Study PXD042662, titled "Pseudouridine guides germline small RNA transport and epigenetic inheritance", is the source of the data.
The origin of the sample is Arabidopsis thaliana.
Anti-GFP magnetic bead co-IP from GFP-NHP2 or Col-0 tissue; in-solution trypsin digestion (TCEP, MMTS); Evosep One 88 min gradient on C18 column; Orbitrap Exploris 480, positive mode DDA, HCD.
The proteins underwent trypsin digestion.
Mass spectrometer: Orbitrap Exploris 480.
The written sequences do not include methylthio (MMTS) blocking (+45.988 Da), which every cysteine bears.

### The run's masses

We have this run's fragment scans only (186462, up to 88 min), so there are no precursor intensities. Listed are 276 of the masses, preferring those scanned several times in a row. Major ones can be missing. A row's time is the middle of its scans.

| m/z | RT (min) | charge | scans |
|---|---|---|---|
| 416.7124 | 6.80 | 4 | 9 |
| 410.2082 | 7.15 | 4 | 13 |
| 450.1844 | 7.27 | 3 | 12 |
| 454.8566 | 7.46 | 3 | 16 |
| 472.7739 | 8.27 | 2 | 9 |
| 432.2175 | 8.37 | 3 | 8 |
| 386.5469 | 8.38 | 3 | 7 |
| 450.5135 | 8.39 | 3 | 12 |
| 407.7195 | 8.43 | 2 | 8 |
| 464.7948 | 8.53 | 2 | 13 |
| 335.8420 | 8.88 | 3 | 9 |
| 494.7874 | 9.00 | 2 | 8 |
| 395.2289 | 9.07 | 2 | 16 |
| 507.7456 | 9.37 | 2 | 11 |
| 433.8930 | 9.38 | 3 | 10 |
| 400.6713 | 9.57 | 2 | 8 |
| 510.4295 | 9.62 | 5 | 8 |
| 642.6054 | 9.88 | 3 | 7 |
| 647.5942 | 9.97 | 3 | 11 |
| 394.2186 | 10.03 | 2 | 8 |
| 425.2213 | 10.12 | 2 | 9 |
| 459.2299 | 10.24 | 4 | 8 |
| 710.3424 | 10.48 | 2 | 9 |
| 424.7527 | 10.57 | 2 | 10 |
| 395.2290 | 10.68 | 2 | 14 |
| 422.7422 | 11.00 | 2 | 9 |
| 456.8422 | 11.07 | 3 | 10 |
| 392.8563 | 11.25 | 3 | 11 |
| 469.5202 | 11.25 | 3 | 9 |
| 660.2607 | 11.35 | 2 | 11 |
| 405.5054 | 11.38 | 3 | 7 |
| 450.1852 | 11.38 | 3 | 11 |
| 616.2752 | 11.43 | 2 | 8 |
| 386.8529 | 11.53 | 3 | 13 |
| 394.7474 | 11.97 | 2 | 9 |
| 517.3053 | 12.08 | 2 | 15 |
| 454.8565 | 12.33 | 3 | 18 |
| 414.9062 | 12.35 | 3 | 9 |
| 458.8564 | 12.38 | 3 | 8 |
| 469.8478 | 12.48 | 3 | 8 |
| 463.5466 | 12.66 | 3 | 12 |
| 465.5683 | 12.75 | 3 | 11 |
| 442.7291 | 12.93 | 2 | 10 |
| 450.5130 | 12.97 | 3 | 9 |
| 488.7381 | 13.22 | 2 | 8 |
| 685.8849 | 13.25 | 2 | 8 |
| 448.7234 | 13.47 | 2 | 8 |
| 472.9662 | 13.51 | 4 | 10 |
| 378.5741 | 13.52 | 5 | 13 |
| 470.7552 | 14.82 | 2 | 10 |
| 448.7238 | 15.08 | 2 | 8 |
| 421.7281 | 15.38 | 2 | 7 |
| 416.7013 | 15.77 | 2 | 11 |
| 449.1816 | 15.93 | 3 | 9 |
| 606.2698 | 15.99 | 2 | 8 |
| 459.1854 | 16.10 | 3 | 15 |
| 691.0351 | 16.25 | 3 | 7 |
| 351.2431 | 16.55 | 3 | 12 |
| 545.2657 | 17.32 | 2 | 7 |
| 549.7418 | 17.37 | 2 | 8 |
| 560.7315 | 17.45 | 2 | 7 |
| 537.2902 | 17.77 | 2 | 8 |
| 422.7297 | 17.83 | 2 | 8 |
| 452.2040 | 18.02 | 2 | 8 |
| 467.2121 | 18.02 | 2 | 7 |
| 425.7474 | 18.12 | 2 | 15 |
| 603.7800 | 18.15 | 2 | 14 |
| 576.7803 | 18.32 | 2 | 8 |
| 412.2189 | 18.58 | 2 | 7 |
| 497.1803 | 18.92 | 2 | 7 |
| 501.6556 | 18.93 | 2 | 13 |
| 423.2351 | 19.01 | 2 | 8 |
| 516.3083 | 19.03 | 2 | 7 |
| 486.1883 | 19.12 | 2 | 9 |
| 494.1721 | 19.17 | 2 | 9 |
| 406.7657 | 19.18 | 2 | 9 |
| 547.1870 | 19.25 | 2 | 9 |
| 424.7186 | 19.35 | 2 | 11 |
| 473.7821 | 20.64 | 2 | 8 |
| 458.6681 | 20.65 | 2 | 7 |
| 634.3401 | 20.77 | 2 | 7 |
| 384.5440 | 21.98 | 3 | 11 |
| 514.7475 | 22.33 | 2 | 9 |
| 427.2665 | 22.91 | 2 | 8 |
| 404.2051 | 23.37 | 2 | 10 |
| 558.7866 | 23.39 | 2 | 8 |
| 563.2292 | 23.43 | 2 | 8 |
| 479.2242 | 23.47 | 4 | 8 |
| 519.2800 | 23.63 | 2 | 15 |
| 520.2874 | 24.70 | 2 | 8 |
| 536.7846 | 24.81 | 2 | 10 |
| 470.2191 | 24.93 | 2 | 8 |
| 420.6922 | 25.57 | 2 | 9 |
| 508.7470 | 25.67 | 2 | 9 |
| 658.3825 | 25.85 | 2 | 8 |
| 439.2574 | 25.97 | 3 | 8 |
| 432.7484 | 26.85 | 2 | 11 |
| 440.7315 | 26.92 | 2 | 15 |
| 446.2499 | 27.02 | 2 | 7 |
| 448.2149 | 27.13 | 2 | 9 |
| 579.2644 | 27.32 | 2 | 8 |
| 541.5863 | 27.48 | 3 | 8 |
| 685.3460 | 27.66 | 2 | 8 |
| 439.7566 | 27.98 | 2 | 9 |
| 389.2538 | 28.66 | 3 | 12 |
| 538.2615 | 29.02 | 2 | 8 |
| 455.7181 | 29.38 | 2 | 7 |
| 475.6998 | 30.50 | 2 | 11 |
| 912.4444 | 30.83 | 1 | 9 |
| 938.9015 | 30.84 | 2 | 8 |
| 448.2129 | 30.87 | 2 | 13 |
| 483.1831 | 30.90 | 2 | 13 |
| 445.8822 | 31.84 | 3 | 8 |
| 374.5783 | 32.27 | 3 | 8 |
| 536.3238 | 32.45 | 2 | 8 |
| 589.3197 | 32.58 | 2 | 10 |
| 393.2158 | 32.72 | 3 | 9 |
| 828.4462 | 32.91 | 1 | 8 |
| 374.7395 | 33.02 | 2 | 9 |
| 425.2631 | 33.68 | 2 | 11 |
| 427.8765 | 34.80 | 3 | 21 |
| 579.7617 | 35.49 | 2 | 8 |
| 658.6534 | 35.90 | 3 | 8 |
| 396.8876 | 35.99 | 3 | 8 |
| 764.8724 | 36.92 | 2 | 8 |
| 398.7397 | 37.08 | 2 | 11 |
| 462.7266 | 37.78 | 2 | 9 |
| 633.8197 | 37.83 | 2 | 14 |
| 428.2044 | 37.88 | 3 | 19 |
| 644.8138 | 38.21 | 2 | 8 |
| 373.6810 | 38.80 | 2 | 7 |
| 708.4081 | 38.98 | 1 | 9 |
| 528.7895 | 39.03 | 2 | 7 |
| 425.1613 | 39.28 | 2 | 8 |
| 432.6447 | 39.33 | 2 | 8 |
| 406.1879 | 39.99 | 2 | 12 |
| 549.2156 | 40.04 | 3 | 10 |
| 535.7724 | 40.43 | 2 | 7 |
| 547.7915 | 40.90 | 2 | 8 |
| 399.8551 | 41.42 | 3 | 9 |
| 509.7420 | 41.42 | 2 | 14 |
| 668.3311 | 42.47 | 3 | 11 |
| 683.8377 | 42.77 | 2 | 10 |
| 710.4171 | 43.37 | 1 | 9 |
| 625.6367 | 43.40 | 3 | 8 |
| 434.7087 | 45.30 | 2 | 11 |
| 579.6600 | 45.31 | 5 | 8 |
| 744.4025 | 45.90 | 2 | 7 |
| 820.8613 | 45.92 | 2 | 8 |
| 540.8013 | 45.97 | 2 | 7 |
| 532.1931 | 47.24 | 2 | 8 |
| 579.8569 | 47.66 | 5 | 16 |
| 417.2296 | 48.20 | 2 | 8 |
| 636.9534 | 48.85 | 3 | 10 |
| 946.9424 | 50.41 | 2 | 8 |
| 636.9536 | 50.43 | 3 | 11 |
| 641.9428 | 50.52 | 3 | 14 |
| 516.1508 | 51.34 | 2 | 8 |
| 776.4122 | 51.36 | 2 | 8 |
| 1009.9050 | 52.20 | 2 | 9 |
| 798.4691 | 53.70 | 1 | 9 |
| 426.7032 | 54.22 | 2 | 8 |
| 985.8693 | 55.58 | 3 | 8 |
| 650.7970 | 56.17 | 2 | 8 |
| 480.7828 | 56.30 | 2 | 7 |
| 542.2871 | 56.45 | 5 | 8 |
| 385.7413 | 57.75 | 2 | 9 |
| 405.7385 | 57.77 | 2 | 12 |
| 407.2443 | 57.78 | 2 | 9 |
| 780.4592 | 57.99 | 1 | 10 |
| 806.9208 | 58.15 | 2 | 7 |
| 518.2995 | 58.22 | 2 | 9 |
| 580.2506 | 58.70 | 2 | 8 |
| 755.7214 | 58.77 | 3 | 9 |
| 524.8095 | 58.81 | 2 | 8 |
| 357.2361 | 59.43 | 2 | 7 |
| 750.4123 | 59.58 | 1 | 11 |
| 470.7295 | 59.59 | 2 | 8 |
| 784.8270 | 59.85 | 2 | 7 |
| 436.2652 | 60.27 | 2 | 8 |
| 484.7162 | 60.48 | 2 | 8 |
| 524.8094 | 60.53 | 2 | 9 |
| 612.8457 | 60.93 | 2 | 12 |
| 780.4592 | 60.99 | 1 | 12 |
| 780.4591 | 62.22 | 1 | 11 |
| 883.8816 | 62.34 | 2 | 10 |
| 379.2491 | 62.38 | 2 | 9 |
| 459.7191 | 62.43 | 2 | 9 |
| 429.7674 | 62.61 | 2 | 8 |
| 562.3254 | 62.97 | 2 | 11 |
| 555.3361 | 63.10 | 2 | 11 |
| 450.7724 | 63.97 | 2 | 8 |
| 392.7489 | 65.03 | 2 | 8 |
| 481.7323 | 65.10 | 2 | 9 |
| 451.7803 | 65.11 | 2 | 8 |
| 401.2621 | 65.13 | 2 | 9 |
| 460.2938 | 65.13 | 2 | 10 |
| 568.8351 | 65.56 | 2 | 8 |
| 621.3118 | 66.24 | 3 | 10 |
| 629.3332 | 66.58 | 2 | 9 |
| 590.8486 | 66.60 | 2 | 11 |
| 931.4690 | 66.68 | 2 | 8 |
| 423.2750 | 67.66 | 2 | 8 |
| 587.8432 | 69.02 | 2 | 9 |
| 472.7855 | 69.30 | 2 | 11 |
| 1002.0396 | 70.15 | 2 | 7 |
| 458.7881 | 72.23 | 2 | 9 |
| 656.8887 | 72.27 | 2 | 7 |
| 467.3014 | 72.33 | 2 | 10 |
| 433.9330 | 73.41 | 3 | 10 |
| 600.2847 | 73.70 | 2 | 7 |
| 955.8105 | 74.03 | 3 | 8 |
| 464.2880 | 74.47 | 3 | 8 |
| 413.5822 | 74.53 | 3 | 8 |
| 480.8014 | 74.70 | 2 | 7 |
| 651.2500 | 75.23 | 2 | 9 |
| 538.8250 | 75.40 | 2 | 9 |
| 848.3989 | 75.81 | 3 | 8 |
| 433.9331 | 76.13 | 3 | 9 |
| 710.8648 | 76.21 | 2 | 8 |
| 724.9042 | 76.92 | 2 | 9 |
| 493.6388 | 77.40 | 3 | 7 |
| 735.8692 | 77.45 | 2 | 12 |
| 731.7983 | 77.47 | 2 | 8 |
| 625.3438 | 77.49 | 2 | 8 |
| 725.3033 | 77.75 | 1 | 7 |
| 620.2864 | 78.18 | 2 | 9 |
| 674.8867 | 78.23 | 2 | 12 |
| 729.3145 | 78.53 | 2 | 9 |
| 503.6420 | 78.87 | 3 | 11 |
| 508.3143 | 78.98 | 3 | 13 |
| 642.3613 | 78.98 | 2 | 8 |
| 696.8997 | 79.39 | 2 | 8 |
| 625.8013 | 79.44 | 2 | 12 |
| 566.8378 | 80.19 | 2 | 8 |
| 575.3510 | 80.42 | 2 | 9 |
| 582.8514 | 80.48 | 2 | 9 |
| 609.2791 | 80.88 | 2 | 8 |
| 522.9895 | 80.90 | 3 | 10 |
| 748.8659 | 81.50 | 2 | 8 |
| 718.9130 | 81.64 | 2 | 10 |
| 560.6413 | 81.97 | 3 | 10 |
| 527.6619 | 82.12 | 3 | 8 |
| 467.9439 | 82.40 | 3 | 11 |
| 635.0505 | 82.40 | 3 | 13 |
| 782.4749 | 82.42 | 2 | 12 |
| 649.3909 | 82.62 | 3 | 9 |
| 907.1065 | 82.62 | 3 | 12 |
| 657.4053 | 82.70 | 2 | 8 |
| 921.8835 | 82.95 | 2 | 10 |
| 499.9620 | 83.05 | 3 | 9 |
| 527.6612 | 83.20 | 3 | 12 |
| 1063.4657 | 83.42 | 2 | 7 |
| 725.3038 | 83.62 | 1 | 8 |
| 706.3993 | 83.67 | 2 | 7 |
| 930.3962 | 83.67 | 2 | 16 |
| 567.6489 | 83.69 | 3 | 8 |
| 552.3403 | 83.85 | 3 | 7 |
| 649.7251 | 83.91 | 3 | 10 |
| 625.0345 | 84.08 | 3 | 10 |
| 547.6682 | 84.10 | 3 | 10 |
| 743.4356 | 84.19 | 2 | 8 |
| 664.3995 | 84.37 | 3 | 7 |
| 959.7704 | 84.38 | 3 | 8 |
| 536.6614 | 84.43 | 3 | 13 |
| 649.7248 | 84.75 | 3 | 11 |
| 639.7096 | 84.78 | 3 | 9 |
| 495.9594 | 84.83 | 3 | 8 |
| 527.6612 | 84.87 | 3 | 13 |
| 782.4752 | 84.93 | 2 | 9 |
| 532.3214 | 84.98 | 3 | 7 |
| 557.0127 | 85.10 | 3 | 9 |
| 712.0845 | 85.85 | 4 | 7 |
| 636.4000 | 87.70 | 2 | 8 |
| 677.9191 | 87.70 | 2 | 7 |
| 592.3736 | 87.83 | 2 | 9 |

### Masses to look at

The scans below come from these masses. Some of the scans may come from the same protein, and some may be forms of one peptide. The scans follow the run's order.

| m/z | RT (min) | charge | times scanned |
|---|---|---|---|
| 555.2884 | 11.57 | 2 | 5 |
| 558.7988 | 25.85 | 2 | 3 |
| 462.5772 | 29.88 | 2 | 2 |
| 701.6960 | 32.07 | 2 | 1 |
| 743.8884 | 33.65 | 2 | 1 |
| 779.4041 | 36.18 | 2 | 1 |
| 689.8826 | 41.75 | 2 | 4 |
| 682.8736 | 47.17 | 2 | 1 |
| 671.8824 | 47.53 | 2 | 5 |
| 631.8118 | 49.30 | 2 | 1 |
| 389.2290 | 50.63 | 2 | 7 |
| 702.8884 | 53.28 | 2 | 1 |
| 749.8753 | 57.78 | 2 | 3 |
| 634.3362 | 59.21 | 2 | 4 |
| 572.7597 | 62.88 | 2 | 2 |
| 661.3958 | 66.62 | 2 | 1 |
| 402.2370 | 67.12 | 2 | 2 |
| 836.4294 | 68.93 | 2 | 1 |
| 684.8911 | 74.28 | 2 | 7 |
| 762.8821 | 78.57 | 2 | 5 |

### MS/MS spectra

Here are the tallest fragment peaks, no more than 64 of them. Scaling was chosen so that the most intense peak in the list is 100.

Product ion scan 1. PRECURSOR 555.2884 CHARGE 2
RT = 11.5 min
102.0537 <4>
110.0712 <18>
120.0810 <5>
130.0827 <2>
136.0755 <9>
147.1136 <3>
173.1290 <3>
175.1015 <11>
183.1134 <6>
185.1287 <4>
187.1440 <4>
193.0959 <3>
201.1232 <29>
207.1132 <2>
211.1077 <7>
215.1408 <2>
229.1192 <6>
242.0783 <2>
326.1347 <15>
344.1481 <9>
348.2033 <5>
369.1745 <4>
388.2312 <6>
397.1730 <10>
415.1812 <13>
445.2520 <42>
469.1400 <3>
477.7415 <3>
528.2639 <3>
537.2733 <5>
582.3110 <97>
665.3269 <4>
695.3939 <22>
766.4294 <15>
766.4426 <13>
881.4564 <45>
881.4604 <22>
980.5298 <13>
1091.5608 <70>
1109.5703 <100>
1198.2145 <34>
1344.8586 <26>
Proposed sequence: EVDALHGGGVR
Probability correct: 99%
Protein: Phospholipase D alpha 1 (PLDALPHA1, Q38882)
Fragment matches:
- y4, 388.2312
- y5, 445.2520
- y6, 582.3110
- y7, 695.3939
- y7++, 348.2033
- y8, 766.4294
- y9, 881.4604
- y10, 980.5298
- b2, 229.1192
- b3, 344.1481
- b4, 415.1812
- b5, 528.2639
- b6, 665.3269
- b2-H2O, 211.1077
- b3-H2O, 326.1347
- b4-H2O, 397.1730
- a1, 102.0537
- a2, 201.1232
- p, 1109.5703
- internal AL, 185.1287
- immonium H, 110.0712

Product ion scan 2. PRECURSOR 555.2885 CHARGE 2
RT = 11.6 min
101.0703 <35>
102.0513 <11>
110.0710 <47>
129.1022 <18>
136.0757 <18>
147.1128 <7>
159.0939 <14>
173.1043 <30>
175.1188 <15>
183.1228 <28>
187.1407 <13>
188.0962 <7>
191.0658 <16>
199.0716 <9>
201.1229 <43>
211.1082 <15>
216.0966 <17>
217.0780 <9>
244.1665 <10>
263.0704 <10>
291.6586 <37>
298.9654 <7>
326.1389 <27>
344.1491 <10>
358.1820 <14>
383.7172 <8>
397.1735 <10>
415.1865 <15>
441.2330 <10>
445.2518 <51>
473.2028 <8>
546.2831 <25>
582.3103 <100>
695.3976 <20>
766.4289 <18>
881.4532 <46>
Same precursor as scan 1 and at about the same time. Shared peaks include that scan's b3, b4, y5, y6, y7, y8 and y9.
Proposed sequence: EVDALHGGGVR
Probability correct: 99%
Protein: Phospholipase D alpha 1 (PLDALPHA1, Q38882)
Fragment matches:
- y1, 175.1188
- y5, 445.2518
- y6, 582.3103
- y6++, 291.6586
- y7, 695.3976
- y8, 766.4289
- y8++, 383.7172
- y9, 881.4532
- y9++, 441.2330
- b3, 344.1491
- b4, 415.1865
- b2-H2O, 211.1082
- b3-H2O, 326.1389
- b4-H2O, 397.1735
- a2, 201.1229
- p-H2O++, 546.2831
- immonium H, 110.0710

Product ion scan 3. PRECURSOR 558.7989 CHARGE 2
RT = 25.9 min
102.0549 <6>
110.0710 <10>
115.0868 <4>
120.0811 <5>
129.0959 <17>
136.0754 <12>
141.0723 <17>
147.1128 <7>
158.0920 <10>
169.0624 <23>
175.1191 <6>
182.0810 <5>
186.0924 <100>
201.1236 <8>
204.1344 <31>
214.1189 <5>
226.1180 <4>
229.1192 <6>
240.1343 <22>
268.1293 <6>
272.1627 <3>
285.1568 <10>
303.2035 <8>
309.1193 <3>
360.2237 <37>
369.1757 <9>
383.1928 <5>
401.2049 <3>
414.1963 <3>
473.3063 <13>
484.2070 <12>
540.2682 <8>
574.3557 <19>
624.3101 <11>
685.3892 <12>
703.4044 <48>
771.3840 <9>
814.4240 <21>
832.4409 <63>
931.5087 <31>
Proposed sequence: ANVEETIGVGK
Probability correct: 99%
Protein: Phospholipase D alpha 1 (PLDALPHA1, Q38882) (or a close relative)
Fragment matches:
- y1, 147.1128
- y2, 204.1344
- y3, 303.2035
- y4, 360.2237
- y5, 473.3063
- y6, 574.3557
- y7, 703.4044
- y8, 832.4409
- y9, 931.5087
- b3, 285.1568
- b4, 414.1963
- y7-H2O, 685.3892
- y8-H2O, 814.4240
- b2-NH3, 169.0624
- b3-NH3, 268.1293
- a2, 158.0920
- internal VE-CO, 201.1236
- internal NV, 214.1189
- internal VE, 229.1192
- internal TIG, 272.1627
- internal ETIG, 401.2049
- immonium E, 102.0549

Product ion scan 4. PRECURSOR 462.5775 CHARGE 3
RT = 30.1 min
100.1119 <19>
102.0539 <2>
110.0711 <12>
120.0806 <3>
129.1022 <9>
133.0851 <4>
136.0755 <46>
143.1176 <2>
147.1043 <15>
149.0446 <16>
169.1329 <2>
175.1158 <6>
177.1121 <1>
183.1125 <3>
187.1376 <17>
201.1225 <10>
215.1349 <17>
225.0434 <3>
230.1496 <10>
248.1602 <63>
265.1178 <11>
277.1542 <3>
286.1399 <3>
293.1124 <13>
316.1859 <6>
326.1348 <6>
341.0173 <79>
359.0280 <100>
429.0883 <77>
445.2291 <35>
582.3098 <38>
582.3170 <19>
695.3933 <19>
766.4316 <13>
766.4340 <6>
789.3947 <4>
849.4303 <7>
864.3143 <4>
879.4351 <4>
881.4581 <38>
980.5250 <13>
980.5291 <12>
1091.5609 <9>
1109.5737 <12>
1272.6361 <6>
Compared with scan 2, the neutral mass is about 276.15 Da heavier. Recurring here: scan 2's y6, y7, y8 and y9.
Proposed sequence: IYEVDALHGGGVR
Probability correct: 99%
Protein: Phospholipase D alpha 1 (PLDALPHA1, Q38882)
Fragment matches:
- y6, 582.3098
- y7, 695.3933
- y8, 766.4316
- y9, 881.4581
- y10, 980.5291
- y11, 1109.5737
- y12, 1272.6361
- b2, 277.1542
- y11-H2O, 1091.5609
- internal VDA, 286.1399
- immonium E, 102.0539
- immonium H, 110.0711
- immonium Y, 136.0755

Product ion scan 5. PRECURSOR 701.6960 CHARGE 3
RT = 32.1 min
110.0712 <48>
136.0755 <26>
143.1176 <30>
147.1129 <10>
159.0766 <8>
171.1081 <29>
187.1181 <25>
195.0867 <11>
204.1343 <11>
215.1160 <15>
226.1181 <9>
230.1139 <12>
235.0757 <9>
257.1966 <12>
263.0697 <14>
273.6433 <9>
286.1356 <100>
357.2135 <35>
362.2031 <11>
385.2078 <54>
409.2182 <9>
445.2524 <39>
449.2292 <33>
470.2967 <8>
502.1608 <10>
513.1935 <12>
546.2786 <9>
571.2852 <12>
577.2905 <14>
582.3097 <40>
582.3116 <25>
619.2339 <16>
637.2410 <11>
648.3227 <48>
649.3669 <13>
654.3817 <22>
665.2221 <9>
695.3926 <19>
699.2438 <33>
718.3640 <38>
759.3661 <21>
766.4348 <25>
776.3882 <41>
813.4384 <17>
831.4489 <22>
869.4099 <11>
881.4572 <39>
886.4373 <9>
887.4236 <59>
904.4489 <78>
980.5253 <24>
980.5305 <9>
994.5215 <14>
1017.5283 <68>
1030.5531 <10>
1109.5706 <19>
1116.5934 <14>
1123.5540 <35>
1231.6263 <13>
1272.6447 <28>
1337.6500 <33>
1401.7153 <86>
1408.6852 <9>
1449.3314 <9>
Against scan 4, the neutral mass is about 717.36 Da heavier. Recurring here: scan 4's y6, y7, y8, y9, y10, y11 and y12.
Proposed sequence: HGTLHATIYEVDALHGGGVR
Probability correct: 99%
Protein: Phospholipase D alpha 1 (PLDALPHA1, Q38882)
Fragment matches:
- y5, 445.2524
- y6, 582.3116
- y7, 695.3926
- y8, 766.4348
- y9, 881.4572
- y10, 980.5253
- y11, 1109.5706
- y12, 1272.6447
- b2, 195.0867
- b4, 409.2182
- b5, 546.2786
- b5++, 273.6433
- b7, 718.3640
- b8, 831.4489
- b10, 1123.5540
- b12, 1337.6500
- b13, 1408.6852
- b8-H2O, 813.4384
- immonium H, 110.0712
- immonium Y, 136.0755

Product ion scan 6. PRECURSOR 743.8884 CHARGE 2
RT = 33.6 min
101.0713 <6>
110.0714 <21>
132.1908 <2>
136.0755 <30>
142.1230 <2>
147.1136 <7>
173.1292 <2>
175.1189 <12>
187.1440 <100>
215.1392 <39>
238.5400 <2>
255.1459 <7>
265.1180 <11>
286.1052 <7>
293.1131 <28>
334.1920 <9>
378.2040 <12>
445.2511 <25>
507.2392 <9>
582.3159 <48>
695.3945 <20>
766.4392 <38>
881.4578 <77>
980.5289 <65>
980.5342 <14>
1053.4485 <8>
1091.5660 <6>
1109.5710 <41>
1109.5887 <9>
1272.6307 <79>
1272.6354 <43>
Compared with scan 4, this peptide measures about 101.05 Da heavier. The peaks in common include scan 4's y6, y7, y8, y9, y10, y11 and y12. Moved by the same mass: scan 4's b2 to 378.2040 (b3 here).
Proposed sequence: TIYEVDALHGGGVR
Probability correct: 99%
Protein: Phospholipase D alpha 1 (PLDALPHA1, Q38882)
Fragment matches:
- y1, 175.1189
- y5, 445.2511
- y6, 582.3159
- y7, 695.3945
- y8, 766.4392
- y9, 881.4578
- y10, 980.5289
- y11, 1109.5710
- y12, 1272.6354
- b2, 215.1392
- b3, 378.2040
- b4, 507.2392
- y11-H2O, 1091.5660
- a2, 187.1440
- internal YE-CO, 265.1180
- internal YE, 293.1131
- immonium H, 110.0714
- immonium Y, 136.0755

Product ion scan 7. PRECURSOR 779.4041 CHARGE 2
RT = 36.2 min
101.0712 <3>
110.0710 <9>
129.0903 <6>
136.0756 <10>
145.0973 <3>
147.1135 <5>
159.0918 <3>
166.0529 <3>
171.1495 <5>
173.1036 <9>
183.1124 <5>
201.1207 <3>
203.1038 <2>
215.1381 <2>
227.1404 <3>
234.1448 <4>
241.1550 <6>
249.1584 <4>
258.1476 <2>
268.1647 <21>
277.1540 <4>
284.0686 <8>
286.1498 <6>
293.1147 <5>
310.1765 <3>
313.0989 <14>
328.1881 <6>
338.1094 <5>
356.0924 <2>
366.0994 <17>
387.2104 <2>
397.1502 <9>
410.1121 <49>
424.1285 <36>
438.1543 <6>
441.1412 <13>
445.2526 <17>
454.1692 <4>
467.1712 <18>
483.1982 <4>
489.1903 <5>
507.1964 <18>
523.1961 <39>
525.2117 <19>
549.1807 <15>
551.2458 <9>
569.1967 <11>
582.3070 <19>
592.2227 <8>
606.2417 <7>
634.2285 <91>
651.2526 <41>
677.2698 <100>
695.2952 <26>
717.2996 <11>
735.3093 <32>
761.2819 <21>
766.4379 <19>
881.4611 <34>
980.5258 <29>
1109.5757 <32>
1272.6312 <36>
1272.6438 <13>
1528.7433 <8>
Relative to scan 6, this peptide measures about 71.03 Da heavier. Shared peaks include that scan's y5, y6, y8, y9, y10, y11 and y12.
Proposed sequence: ATIYEVDALHGGGVR
Probability correct: 99%
Protein: Phospholipase D alpha 1 (PLDALPHA1, Q38882)
Fragment matches:
- y5, 445.2526
- y6, 582.3070
- y8, 766.4379
- y9, 881.4611
- y10, 980.5258
- y11, 1109.5757
- y12, 1272.6312
- b3-H2O, 268.1647
- a2, 145.0973
- immonium H, 110.0710
- immonium Y, 136.0756

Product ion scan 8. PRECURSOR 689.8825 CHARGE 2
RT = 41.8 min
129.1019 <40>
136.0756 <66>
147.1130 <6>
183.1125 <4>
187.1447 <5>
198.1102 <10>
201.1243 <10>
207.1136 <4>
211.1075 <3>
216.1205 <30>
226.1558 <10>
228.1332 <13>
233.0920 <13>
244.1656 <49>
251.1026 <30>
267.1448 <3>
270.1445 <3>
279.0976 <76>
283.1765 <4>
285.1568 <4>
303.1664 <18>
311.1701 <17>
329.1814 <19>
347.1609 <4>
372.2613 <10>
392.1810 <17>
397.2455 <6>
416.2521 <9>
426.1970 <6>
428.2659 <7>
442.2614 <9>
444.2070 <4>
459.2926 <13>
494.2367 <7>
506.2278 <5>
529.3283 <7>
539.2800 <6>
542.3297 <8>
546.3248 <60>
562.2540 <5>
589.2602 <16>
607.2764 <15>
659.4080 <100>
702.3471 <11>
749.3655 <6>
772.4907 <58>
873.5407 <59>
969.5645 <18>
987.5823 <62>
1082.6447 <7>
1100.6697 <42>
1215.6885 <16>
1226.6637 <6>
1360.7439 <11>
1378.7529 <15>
Proposed sequence: YDLNTIISSKPK
Probability correct: 99%
Protein: Oxygen-evolving enhancer protein 3-1, chloroplastic (PSBQ1, Q9XFT3)
Fragment matches:
- y1, 147.1130
- y2, 244.1656
- y3, 372.2613
- y4, 459.2926
- y5, 546.3248
- y6, 659.4080
- y7, 772.4907
- y8, 873.5407
- y9, 987.5823
- y10, 1100.6697
- y11, 1215.6885
- b2, 279.0976
- b3, 392.1810
- b4, 506.2278
- b5, 607.2764
- y1-H2O, 129.1019
- y2-H2O, 226.1558
- y4-NH3, 442.2614
- y8-H2O++, 428.2659
- y9-H2O, 969.5645
- y10-NH3++, 542.3297
- b5-H2O, 589.2602
- b6-H2O, 702.3471
- a2, 251.1026
- p, 1378.7529
- internal IS-H2O, 183.1125
- internal IS, 201.1243
- internal LN, 228.1332
- internal SSK-H2O, 285.1568
- internal SSK, 303.1664
- internal LNT-H2O, 311.1701
- internal LNT, 329.1814
- internal ISSK, 416.2521
- internal DLNT, 444.2070
- immonium Y, 136.0756

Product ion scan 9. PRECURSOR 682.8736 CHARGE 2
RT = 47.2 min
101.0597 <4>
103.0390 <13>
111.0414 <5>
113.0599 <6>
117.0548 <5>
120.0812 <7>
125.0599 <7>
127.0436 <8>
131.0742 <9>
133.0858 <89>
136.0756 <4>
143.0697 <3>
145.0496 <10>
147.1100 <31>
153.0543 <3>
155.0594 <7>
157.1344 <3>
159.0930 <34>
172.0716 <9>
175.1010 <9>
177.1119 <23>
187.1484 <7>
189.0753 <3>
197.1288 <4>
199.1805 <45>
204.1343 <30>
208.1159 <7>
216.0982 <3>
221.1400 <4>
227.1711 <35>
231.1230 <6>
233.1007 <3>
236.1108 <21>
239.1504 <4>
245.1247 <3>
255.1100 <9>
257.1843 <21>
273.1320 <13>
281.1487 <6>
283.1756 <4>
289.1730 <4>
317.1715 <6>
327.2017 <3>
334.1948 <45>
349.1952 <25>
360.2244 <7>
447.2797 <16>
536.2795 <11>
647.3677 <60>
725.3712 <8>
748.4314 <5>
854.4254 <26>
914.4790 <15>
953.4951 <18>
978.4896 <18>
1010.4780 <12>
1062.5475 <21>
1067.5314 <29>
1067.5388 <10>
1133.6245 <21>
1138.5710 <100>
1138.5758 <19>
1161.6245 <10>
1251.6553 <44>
Relative to scan 3, this peptide measures about 248.15 Da heavier. Shared peaks include that scan's y1, y2 and y4.
Proposed sequence: ILANVEETIGVGK and a sodium ion in place of a proton (+21.982 Da), position not fixed by the fragments
Probability correct: 90%
Protein: Phospholipase D alpha 1 (PLDALPHA1, Q38882) (or a close relative)
Fragment matches:
- y1, 147.1100
- y2, 204.1343
- y4, 360.2244
- y7, 725.3712
- y8, 854.4254
- y9, 953.4951
- y10, 1067.5314
- y11, 1138.5710
- y12, 1251.6553
- b2, 227.1711
- b10, 1062.5475
- b11, 1161.6245
- a2, 199.1805
- a11, 1133.6245
- internal IGVG, 327.2017

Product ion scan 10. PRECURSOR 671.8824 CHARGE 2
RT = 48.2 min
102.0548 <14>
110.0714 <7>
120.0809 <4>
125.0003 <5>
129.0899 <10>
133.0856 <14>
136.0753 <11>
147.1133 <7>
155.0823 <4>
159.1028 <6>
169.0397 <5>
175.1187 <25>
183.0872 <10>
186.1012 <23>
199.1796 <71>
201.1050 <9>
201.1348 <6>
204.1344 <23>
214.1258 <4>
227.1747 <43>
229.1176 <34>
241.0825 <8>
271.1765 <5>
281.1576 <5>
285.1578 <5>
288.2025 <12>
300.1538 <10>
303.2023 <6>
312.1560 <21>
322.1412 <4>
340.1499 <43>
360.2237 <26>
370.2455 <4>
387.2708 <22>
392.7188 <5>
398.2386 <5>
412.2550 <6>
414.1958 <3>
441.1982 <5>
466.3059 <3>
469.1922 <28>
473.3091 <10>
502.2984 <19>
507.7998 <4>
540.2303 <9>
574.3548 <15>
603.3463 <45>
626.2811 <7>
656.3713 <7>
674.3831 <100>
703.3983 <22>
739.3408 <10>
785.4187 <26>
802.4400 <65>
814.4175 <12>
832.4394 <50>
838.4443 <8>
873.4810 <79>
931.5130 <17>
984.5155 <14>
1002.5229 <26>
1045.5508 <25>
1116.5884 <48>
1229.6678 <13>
Compared with scan 9, this peptide measures about 21.98 Da lighter. Recurring here: scan 9's b2, y1, y2 and y4. Shifted by that mass: scan 9's y7 to 703.3983, y8 to 832.4394, y9 to 931.5130, y10 to 1045.5508, y11 to 1116.5884.
Proposed sequence: ILANVEETIGVGK
Probability correct: 99%
Protein: Phospholipase D alpha 1 (PLDALPHA1, Q38882) (or a close relative)
Fragment matches:
- y1, 147.1133
- y2, 204.1344
- y3, 303.2023
- y4, 360.2237
- y5, 473.3091
- y6, 574.3548
- y7, 703.3983
- y8, 832.4394
- y9, 931.5130
- y10, 1045.5508
- y11, 1116.5884
- y12, 1229.6678
- b2, 227.1747
- b4, 412.2550
- a2, 199.1796
- internal ANV, 285.1578
- internal LANV, 398.2386
- internal ANVE, 414.1958
- immonium E, 102.0548

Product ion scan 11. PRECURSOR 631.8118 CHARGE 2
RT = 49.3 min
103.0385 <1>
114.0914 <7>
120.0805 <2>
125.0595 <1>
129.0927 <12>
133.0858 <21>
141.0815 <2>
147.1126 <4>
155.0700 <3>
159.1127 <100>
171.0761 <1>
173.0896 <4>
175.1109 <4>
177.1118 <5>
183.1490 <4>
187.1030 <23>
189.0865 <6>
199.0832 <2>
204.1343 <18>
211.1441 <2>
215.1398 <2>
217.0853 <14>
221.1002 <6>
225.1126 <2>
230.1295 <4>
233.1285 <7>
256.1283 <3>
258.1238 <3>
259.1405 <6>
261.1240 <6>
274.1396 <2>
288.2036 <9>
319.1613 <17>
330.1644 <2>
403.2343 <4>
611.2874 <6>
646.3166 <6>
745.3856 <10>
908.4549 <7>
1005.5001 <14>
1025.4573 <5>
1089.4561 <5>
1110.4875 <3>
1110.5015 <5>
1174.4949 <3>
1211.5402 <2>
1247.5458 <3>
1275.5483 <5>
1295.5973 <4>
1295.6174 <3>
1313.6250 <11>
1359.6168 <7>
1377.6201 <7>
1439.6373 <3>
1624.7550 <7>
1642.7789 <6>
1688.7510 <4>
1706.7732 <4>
Proposed sequence: AWPYVQN[Deamidated]DLR
Probability correct: 80%
Lower-ranked matches: AWPYVQ[Deamidated]NDLR 10%
The peaks do not settle the modification site.
Protein: Oxygen-evolving enhancer protein 3-1, chloroplastic (PSBQ1, Q9XFT3) (or a close relative)
Fragment matches under the best match:
- y2, 288.2036
- y3, 403.2343
- y5, 646.3166
- y6, 745.3856
- y7, 908.4549
- y8, 1005.5001
- b2, 258.1238
- a2, 230.1295

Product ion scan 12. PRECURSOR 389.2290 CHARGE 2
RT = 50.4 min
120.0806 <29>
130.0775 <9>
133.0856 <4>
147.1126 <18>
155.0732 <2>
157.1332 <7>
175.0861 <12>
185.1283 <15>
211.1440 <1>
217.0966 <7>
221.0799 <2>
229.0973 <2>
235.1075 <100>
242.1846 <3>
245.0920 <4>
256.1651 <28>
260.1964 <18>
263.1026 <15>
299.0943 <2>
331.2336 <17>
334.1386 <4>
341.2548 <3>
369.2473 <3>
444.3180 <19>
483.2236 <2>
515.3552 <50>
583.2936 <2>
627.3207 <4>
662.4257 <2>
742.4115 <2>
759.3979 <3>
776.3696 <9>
Proposed sequence: DFALALK
Probability correct: 99%
Protein: Oxygen-evolving enhancer protein 3-1, chloroplastic (PSBQ1, Q9XFT3)
Fragment matches:
- y1, 147.1126
- y2, 260.1964
- y3, 331.2336
- y4, 444.3180
- y5, 515.3552
- y6, 662.4257
- b2, 263.1026
- b3, 334.1386
- y2-H2O, 242.1846
- b2-H2O, 245.0920
- a2, 235.1075
- internal AL-CO, 157.1332
- internal AL, 185.1283
- internal ALA, 256.1651
- internal ALAL, 369.2473
- immonium F, 120.0806

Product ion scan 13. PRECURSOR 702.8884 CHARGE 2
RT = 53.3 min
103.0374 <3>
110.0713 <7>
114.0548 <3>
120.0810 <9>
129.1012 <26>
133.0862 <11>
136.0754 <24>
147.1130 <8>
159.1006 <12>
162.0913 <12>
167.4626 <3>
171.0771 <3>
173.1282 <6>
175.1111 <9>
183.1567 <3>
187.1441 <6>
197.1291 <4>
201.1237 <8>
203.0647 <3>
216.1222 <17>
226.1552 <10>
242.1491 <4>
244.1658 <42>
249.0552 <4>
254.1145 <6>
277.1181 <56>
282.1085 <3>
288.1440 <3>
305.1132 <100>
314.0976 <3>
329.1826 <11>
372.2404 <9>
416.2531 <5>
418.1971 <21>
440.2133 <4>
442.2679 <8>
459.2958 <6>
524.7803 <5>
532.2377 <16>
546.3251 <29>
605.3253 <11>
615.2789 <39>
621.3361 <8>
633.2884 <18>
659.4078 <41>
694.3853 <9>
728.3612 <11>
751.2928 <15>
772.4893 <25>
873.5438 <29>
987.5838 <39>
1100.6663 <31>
Relative to scan 8, this peptide measures about 26.01 Da heavier. The peaks in common include that scan's y2, y4, y5, y6, y7, y8, y9 and y10. Moved by the same mass: that scan's b2 to 305.1132, b3 to 418.1971, b4 to 532.2377, b5 to 633.2884.
Proposed sequence: [Delta:H(2)C(2)]-YDLNTIISSKPK
Probability correct: 90%
Protein: Oxygen-evolving enhancer protein 3-1, chloroplastic (PSBQ1, Q9XFT3)
Fragment matches:
- y1, 147.1130
- y2, 244.1658
- y4, 459.2958
- y5, 546.3251
- y6, 659.4078
- y7, 772.4893
- y8, 873.5438
- y9, 987.5838
- y10, 1100.6663
- b2, 305.1132
- b3, 418.1971
- b4, 532.2377
- b5, 633.2884
- y1-H2O, 129.1012
- y2-H2O, 226.1552
- y4-NH3, 442.2679
- b5-H2O, 615.2789
- b6-H2O, 728.3612
- a1, 162.0913
- a2, 277.1181
- internal IS-CO, 173.1282
- internal IS, 201.1237
- internal LNT, 329.1826
- internal ISSK, 416.2531
- immonium Y, 136.0754

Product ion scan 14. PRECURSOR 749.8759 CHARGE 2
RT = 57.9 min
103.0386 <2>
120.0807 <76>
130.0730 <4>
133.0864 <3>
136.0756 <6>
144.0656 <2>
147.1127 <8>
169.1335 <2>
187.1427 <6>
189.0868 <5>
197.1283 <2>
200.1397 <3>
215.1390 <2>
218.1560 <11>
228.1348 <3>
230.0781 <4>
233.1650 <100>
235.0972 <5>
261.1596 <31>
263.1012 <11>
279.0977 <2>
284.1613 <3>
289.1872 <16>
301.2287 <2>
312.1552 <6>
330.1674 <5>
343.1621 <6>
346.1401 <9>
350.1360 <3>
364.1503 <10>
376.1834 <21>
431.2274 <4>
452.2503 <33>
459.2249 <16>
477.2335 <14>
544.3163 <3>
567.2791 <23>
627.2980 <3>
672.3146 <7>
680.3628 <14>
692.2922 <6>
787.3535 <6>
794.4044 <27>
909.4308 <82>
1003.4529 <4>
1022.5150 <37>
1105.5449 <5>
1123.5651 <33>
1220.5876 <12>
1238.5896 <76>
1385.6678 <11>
Proposed sequence: LFDTIDNLDYAAK
Probability correct: 99%
Protein: Oxygen-evolving enhancer protein 3-1, chloroplastic (PSBQ1, Q9XFT3)
Fragment matches:
- y1, 147.1127
- y3, 289.1872
- y4, 452.2503
- y5, 567.2791
- y6, 680.3628
- y7, 794.4044
- y8, 909.4308
- y9, 1022.5150
- y10, 1123.5651
- y11, 1238.5896
- y12, 1385.6678
- b2, 261.1596
- b3, 376.1834
- b4, 477.2335
- y2-H2O, 200.1397
- y10-H2O, 1105.5449
- y11-H2O, 1220.5876
- b4-H2O, 459.2249
- a2, 233.1650
- internal TI-CO, 187.1427
- internal TI-H2O, 197.1283
- internal TI, 215.1390
- internal NL, 228.1348
- internal DN, 230.0781
- internal FD, 263.1012
- internal DY, 279.0977
- internal DTI-H2O, 312.1552
- internal DTI, 330.1674
- internal IDN, 343.1621
- internal FDT-H2O, 346.1401
- internal DYA, 350.1360
- internal FDT, 364.1503
- immonium F, 120.0807
- immonium Y, 136.0756

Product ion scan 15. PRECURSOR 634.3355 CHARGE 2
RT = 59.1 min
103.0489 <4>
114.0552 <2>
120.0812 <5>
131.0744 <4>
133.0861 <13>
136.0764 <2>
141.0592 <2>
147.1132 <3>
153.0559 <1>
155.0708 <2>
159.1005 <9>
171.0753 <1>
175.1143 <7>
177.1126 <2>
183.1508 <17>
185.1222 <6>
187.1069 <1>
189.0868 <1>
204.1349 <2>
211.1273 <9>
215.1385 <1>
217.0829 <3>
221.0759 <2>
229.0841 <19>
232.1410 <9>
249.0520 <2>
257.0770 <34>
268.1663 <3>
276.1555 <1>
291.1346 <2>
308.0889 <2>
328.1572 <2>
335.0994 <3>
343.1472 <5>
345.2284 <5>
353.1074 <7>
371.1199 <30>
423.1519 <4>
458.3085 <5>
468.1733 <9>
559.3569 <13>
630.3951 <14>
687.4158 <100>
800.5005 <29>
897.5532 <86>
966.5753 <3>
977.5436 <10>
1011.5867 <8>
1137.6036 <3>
Proposed sequence: [Delta:H(2)C(2)]-DDNPIGATLIGR
Probability correct: 85%
Protein: Phospholipase D alpha 1 (PLDALPHA1, Q38882)
Fragment matches:
- y2, 232.1410
- y3, 345.2284
- y4, 458.3085
- y5, 559.3569
- y6, 630.3951
- y7, 687.4158
- y8, 800.5005
- y9, 897.5532
- y10, 1011.5867
- b2, 257.0770
- b3, 371.1199
- b4, 468.1733
- b3-H2O, 353.1074
- a1, 114.0552
- a2, 229.0841
- internal TL, 215.1385
- internal PIG, 268.1663

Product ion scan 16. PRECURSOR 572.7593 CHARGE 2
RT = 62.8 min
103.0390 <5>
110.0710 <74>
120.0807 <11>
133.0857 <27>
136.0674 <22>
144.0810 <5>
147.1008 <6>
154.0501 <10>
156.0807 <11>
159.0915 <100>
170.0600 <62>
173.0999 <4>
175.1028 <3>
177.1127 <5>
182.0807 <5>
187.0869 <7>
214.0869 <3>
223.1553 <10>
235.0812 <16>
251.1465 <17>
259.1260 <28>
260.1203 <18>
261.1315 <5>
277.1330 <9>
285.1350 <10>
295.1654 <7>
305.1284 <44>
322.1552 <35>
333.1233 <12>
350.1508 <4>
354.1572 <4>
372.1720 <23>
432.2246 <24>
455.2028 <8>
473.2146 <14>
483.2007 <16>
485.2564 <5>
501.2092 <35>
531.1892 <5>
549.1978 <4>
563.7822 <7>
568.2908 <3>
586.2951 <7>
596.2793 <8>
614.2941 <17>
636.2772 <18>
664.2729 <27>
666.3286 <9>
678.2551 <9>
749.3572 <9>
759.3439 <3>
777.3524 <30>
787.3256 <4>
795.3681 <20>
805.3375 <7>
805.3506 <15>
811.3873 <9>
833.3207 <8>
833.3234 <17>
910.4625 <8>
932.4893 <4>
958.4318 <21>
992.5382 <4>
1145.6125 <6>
Proposed sequence: WYESFHIY
Probability correct: 99%
Protein: Phospholipase D alpha 1 (PLDALPHA1, Q38882)
Fragment matches:
- y1, 182.0807
- y2, 295.1654
- y3, 432.2246
- y5, 666.3286
- y6, 795.3681
- y7, 958.4318
- b2, 350.1508
- y6-H2O, 777.3524
- b7-H2O++, 473.2146
- a2, 322.1552
- internal ESFH, 501.2092
- immonium H, 110.0710
- immonium F, 120.0807
- immonium W, 159.0915

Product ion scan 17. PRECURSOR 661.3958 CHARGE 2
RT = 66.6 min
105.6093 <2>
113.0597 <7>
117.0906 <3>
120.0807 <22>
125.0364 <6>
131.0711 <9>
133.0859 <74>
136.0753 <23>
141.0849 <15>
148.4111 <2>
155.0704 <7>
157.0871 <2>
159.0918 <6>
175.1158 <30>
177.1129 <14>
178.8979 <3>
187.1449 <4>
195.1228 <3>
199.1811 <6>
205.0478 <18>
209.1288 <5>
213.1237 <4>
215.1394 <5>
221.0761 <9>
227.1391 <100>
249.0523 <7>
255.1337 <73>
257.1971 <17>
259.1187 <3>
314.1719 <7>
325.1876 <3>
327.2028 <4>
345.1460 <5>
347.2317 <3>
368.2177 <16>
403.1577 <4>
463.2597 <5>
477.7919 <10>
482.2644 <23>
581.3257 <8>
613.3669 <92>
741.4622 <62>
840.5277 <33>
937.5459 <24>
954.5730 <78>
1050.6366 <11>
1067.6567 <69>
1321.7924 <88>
Proposed sequence: [Delta:H(2)C(2)]-DIINVKPLIDR
Probability correct: 80%
Protein: Oxygen-evolving enhancer protein 3-1, chloroplastic (PSBQ1, Q9XFT3), if the peptide is right
Fragment matches:
- y5, 613.3669
- y6, 741.4622
- y7, 840.5277
- y8, 954.5730
- y8++, 477.7919
- y9, 1067.6567
- b2, 255.1337
- b3, 368.2177
- b4, 482.2644
- b5, 581.3257
- y8-NH3, 937.5459
- y9-NH3, 1050.6366
- a2, 227.1391
- internal INV, 327.2028

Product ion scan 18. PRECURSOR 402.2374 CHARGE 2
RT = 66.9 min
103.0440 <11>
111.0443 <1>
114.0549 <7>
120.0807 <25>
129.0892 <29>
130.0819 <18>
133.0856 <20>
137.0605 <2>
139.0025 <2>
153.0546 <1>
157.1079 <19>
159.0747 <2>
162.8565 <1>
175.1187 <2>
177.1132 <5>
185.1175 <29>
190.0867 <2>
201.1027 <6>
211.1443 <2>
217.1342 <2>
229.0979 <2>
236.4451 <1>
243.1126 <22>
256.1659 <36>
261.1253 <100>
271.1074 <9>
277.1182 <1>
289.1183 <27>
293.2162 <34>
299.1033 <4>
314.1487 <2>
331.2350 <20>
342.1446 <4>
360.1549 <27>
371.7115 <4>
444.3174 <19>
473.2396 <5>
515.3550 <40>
Against scan 12, this peptide measures about 26.02 Da heavier. Shared peaks include scan 12's y3, y4 and y5. Shifted by that mass: that scan's b2 to 289.1183, b3 to 360.1549.
Proposed sequence: [Delta:H(2)C(2)]-DFALALK
Probability correct: 75%
Protein: Oxygen-evolving enhancer protein 3-1, chloroplastic (PSBQ1, Q9XFT3), if the peptide is right
Fragment matches:
- y3, 331.2350
- y4, 444.3174
- y5, 515.3550
- b2, 289.1183
- b3, 360.1549
- b4, 473.2396
- b2-H2O, 271.1074
- b3-H2O, 342.1446
- a1, 114.0549
- a2, 261.1253
- internal ALA, 256.1659
- immonium F, 120.0807

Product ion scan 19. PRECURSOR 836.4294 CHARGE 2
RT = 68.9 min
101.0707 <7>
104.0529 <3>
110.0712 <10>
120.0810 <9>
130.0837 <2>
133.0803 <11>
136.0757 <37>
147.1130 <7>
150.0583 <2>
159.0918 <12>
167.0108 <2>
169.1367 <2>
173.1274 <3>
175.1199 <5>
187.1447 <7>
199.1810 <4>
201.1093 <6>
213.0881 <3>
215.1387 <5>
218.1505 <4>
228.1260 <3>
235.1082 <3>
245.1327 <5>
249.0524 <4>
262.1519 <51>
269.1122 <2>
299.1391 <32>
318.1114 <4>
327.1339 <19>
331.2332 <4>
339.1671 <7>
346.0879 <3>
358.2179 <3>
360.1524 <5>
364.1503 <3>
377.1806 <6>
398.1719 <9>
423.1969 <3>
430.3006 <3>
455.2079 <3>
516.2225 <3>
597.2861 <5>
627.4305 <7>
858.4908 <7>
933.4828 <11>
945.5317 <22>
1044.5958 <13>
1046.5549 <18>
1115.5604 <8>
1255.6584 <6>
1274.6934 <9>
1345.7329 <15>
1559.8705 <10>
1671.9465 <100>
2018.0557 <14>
Proposed sequence: YYAETVSALN[Deamidated]EVLAK
Probability correct: 90%
Protein: Oxygen-evolving enhancer protein 3-1, chloroplastic (PSBQ1, Q9XFT3)
Fragment matches:
- y1, 147.1130
- y2, 218.1505
- y3, 331.2332
- y4, 430.3006
- y8, 858.4908
- y9, 945.5317
- y10, 1044.5958
- y12, 1274.6934
- y13, 1345.7329
- b2, 327.1339
- b3, 398.1719
- y1-NH3, 130.0837
- a2, 299.1391
- internal YAE, 364.1503
- immonium Y, 136.0757

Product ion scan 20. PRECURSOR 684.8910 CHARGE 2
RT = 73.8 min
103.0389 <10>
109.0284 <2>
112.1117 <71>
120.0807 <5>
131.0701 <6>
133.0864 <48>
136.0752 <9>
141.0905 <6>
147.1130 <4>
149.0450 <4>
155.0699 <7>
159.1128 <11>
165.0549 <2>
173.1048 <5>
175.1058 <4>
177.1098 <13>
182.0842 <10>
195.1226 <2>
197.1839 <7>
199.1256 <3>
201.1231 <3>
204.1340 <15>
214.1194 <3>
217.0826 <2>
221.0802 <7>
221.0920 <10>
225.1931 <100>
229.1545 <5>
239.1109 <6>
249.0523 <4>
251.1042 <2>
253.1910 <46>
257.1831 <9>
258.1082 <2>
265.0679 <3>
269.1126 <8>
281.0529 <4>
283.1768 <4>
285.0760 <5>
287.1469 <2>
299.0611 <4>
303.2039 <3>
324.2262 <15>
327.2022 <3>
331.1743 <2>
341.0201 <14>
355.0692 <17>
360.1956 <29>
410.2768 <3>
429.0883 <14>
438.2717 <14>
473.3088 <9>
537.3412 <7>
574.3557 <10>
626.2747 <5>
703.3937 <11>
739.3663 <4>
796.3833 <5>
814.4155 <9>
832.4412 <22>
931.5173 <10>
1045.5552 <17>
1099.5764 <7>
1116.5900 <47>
Against scan 10, this peptide measures about 26.02 Da heavier. Shared peaks include that scan's y3, y5, y6, y7, y8, y9, y10 and y11. Shifted by that mass: scan 10's b2 to 253.1910, b4 to 438.2717.
Proposed sequence: [Delta:H(2)C(2)]-ILANVEETIGVGK
Probability correct: 80%
Protein: Phospholipase D alpha 1 (PLDALPHA1, Q38882) (or a close relative), if the peptide is right
Fragment matches:
- y1, 147.1130
- y2, 204.1340
- y3, 303.2039
- y5, 473.3088
- y6, 574.3557
- y7, 703.3937
- y8, 832.4412
- y9, 931.5173
- y10, 1045.5552
- y11, 1116.5900
- b2, 253.1910
- b3, 324.2262
- b4, 438.2717
- b5, 537.3412
- a1, 112.1117
- a2, 225.1931
- a4, 410.2768
- internal NV, 214.1194
- internal IGVG, 327.2022

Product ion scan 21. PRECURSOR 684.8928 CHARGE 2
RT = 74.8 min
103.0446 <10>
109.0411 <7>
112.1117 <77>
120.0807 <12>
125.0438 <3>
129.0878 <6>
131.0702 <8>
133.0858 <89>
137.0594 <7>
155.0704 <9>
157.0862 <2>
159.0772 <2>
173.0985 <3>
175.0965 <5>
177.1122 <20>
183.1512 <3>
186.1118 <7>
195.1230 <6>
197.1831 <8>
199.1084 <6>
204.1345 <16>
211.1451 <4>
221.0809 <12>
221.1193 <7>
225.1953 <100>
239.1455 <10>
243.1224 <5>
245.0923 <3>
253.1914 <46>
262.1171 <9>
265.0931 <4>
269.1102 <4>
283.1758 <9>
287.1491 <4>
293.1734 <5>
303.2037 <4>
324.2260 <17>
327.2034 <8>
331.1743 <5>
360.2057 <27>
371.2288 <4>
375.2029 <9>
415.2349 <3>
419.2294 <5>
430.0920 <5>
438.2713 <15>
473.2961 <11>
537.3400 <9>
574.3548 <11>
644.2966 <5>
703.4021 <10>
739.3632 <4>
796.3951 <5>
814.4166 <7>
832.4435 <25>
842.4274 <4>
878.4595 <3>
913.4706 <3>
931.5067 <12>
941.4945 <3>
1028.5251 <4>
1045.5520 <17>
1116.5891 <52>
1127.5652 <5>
Compared with scan 10, this peptide measures about 26.02 Da heavier. Recurring here: scan 10's y2, y3, y6, y7, y8, y9, y10 and y11. Shifted by that mass: scan 10's b2 to 253.1914, b4 to 438.2713.
Proposed sequence: [Delta:H(2)C(2)]-ILANVEETIGVGK
Probability correct: 85%
Protein: Phospholipase D alpha 1 (PLDALPHA1, Q38882) (or a close relative)
Fragment matches:
- y2, 204.1345
- y3, 303.2037
- y6, 574.3548
- y7, 703.4021
- y8, 832.4435
- y9, 931.5067
- y10, 1045.5520
- y11, 1116.5891
- b2, 253.1914
- b3, 324.2260
- b4, 438.2713
- b5, 537.3400
- y10-NH3, 1028.5251
- b8-H2O, 878.4595
- a1, 112.1117
- a2, 225.1953
- internal IGVG, 327.2034
- internal TIGV, 371.2288

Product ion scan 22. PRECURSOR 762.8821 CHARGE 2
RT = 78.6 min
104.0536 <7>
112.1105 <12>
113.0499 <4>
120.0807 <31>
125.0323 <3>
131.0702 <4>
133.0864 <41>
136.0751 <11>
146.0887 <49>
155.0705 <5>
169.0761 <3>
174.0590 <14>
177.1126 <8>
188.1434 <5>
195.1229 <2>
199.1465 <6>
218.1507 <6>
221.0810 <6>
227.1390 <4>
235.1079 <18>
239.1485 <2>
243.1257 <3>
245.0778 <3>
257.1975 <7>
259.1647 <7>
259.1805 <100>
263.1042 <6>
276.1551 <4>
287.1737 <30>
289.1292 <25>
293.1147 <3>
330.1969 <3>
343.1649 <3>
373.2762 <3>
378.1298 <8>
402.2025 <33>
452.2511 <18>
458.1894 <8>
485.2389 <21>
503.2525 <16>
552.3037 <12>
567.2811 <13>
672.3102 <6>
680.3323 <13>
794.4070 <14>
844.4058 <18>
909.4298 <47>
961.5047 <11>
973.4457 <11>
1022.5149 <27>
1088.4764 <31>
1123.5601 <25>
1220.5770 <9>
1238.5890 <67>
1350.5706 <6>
Relative to scan 14, this peptide measures about 26.01 Da heavier. Shared peaks include that scan's y4, y5, y7, y8, y9, y10 and y11. Moved by the same mass: scan 14's b2 to 287.1737, b3 to 402.2025, b4 to 503.2525.
Proposed sequence: [Delta:H(2)C(2)]-LFDTIDNLDYAAK
Probability correct: 75%
Protein: Oxygen-evolving enhancer protein 3-1, chloroplastic (PSBQ1, Q9XFT3), if the peptide is right
Fragment matches:
- y2, 218.1507
- y4, 452.2511
- y5, 567.2811
- y7, 794.4070
- y8, 909.4298
- y9, 1022.5149
- y10, 1123.5601
- y11, 1238.5890
- b2, 287.1737
- b3, 402.2025
- b4, 503.2525
- y11-H2O, 1220.5770
- b4-H2O, 485.2389
- a1, 112.1105
- a2, 259.1805
- internal YA, 235.1079
- internal FD, 263.1042
- internal DNLD, 458.1894
- immonium F, 120.0807
- immonium Y, 136.0751

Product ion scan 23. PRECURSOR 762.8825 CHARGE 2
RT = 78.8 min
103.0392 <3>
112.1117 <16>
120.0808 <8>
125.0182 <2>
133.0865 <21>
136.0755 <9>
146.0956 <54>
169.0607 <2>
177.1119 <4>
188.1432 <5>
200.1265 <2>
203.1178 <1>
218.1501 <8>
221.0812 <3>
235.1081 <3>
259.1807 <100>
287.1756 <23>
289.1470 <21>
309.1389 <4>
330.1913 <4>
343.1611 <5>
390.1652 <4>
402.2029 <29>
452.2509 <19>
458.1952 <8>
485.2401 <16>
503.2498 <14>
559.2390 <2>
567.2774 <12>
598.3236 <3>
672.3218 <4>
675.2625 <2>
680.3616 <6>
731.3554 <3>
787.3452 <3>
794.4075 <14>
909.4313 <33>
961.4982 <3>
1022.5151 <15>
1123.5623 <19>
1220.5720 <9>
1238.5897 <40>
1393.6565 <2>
Relative to scan 14, this peptide measures about 26.01 Da heavier. Shared peaks include that scan's y4, y5, y6, y7, y8, y9, y10 and y11. Moved by the same mass: scan 14's b2 to 287.1756, b3 to 402.2029, b4 to 503.2498.
Proposed sequence: [Delta:H(2)C(2)]-LFDTIDNLDYAAK
Probability correct: 70%
Protein: Oxygen-evolving enhancer protein 3-1, chloroplastic (PSBQ1, Q9XFT3), if the peptide is right
Fragment matches:
- y2, 218.1501
- y4, 452.2509
- y5, 567.2774
- y6, 680.3616
- y7, 794.4075
- y8, 909.4313
- y9, 1022.5151
- y10, 1123.5623
- y11, 1238.5897
- b2, 287.1756
- b3, 402.2029
- b4, 503.2498
- b6, 731.3554
- y11-H2O, 1220.5720
- b4-H2O, 485.2401
- b5-H2O, 598.3236
- a1, 112.1117
- a2, 259.1807
- internal YA, 235.1081
- internal IDN, 343.1611
- immonium F, 120.0808
- immonium Y, 136.0755

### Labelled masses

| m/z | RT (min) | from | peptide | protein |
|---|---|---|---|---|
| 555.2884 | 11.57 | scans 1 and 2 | EVDALHGGGVR | PLDALPHA1 |
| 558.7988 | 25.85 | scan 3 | ANVEETIGVGK | PLDALPHA1 (or a close relative) |
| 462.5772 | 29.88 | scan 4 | IYEVDALHGGGVR | PLDALPHA1 |
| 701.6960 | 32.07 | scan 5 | HGTLHATIYEVDALHGGGVR | PLDALPHA1 |
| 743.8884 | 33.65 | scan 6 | TIYEVDALHGGGVR | PLDALPHA1 |
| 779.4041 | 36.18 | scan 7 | ATIYEVDALHGGGVR | PLDALPHA1 |
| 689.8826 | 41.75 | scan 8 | YDLNTIISSKPK | PSBQ1 |
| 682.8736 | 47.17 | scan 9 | ILANVEETIGVGK plus a sodium ion in place of a proton (+21.982 Da), site not determined | PLDALPHA1 (or a close relative) |
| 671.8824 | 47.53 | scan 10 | ILANVEETIGVGK | PLDALPHA1 (or a close relative) |
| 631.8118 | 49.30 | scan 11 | AWPYVQN[Deamidated]DLR (site uncertain) | PSBQ1 (or a close relative) |
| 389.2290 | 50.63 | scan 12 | DFALALK | PSBQ1 |
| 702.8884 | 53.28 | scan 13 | [Delta:H(2)C(2)]-YDLNTIISSKPK | PSBQ1 |
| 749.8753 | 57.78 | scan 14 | LFDTIDNLDYAAK | PSBQ1 |
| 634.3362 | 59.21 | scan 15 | [Delta:H(2)C(2)]-DDNPIGATLIGR | PLDALPHA1 |
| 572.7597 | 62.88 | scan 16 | WYESFHIY | PLDALPHA1 |
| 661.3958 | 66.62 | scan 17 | [Delta:H(2)C(2)]-DIINVKPLIDR (uncertain) | PSBQ1, if the peptide is right |
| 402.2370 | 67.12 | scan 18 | [Delta:H(2)C(2)]-DFALALK (uncertain) | PSBQ1, if the peptide is right |
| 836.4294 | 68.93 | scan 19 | YYAETVSALN[Deamidated]EVLAK | PSBQ1 |
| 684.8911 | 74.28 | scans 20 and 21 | [Delta:H(2)C(2)]-ILANVEETIGVGK | PLDALPHA1 (or a close relative) |
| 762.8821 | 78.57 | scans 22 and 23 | [Delta:H(2)C(2)]-LFDTIDNLDYAAK (uncertain) | PSBQ1, if the peptide is right |

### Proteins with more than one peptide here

- Scans 1, 2, 3, 4, 5, 6, 7, 9, 10, 15, 16 and 21: 9 peptides of Phospholipase D alpha 1 (PLDALPHA1, Q38882). These scans cover residues 7-26, 33-45, 76-83 and 97-108 of its 810 residues. 2 of the peptides could also come from a close relative. Scan 20 may belong here too.
- Scans 8, 11, 12, 13, 14 and 19: 5 peptides of Oxygen-evolving enhancer protein 3-1, chloroplastic (PSBQ1, Q9XFT3). These scans cover residues 104-110, 145-154, 162-173, 186-198 and 208-222 of its 224 residues. 1 of the peptides could also come from a close relative. Scans 17, 18, 22 and 23 may belong here too.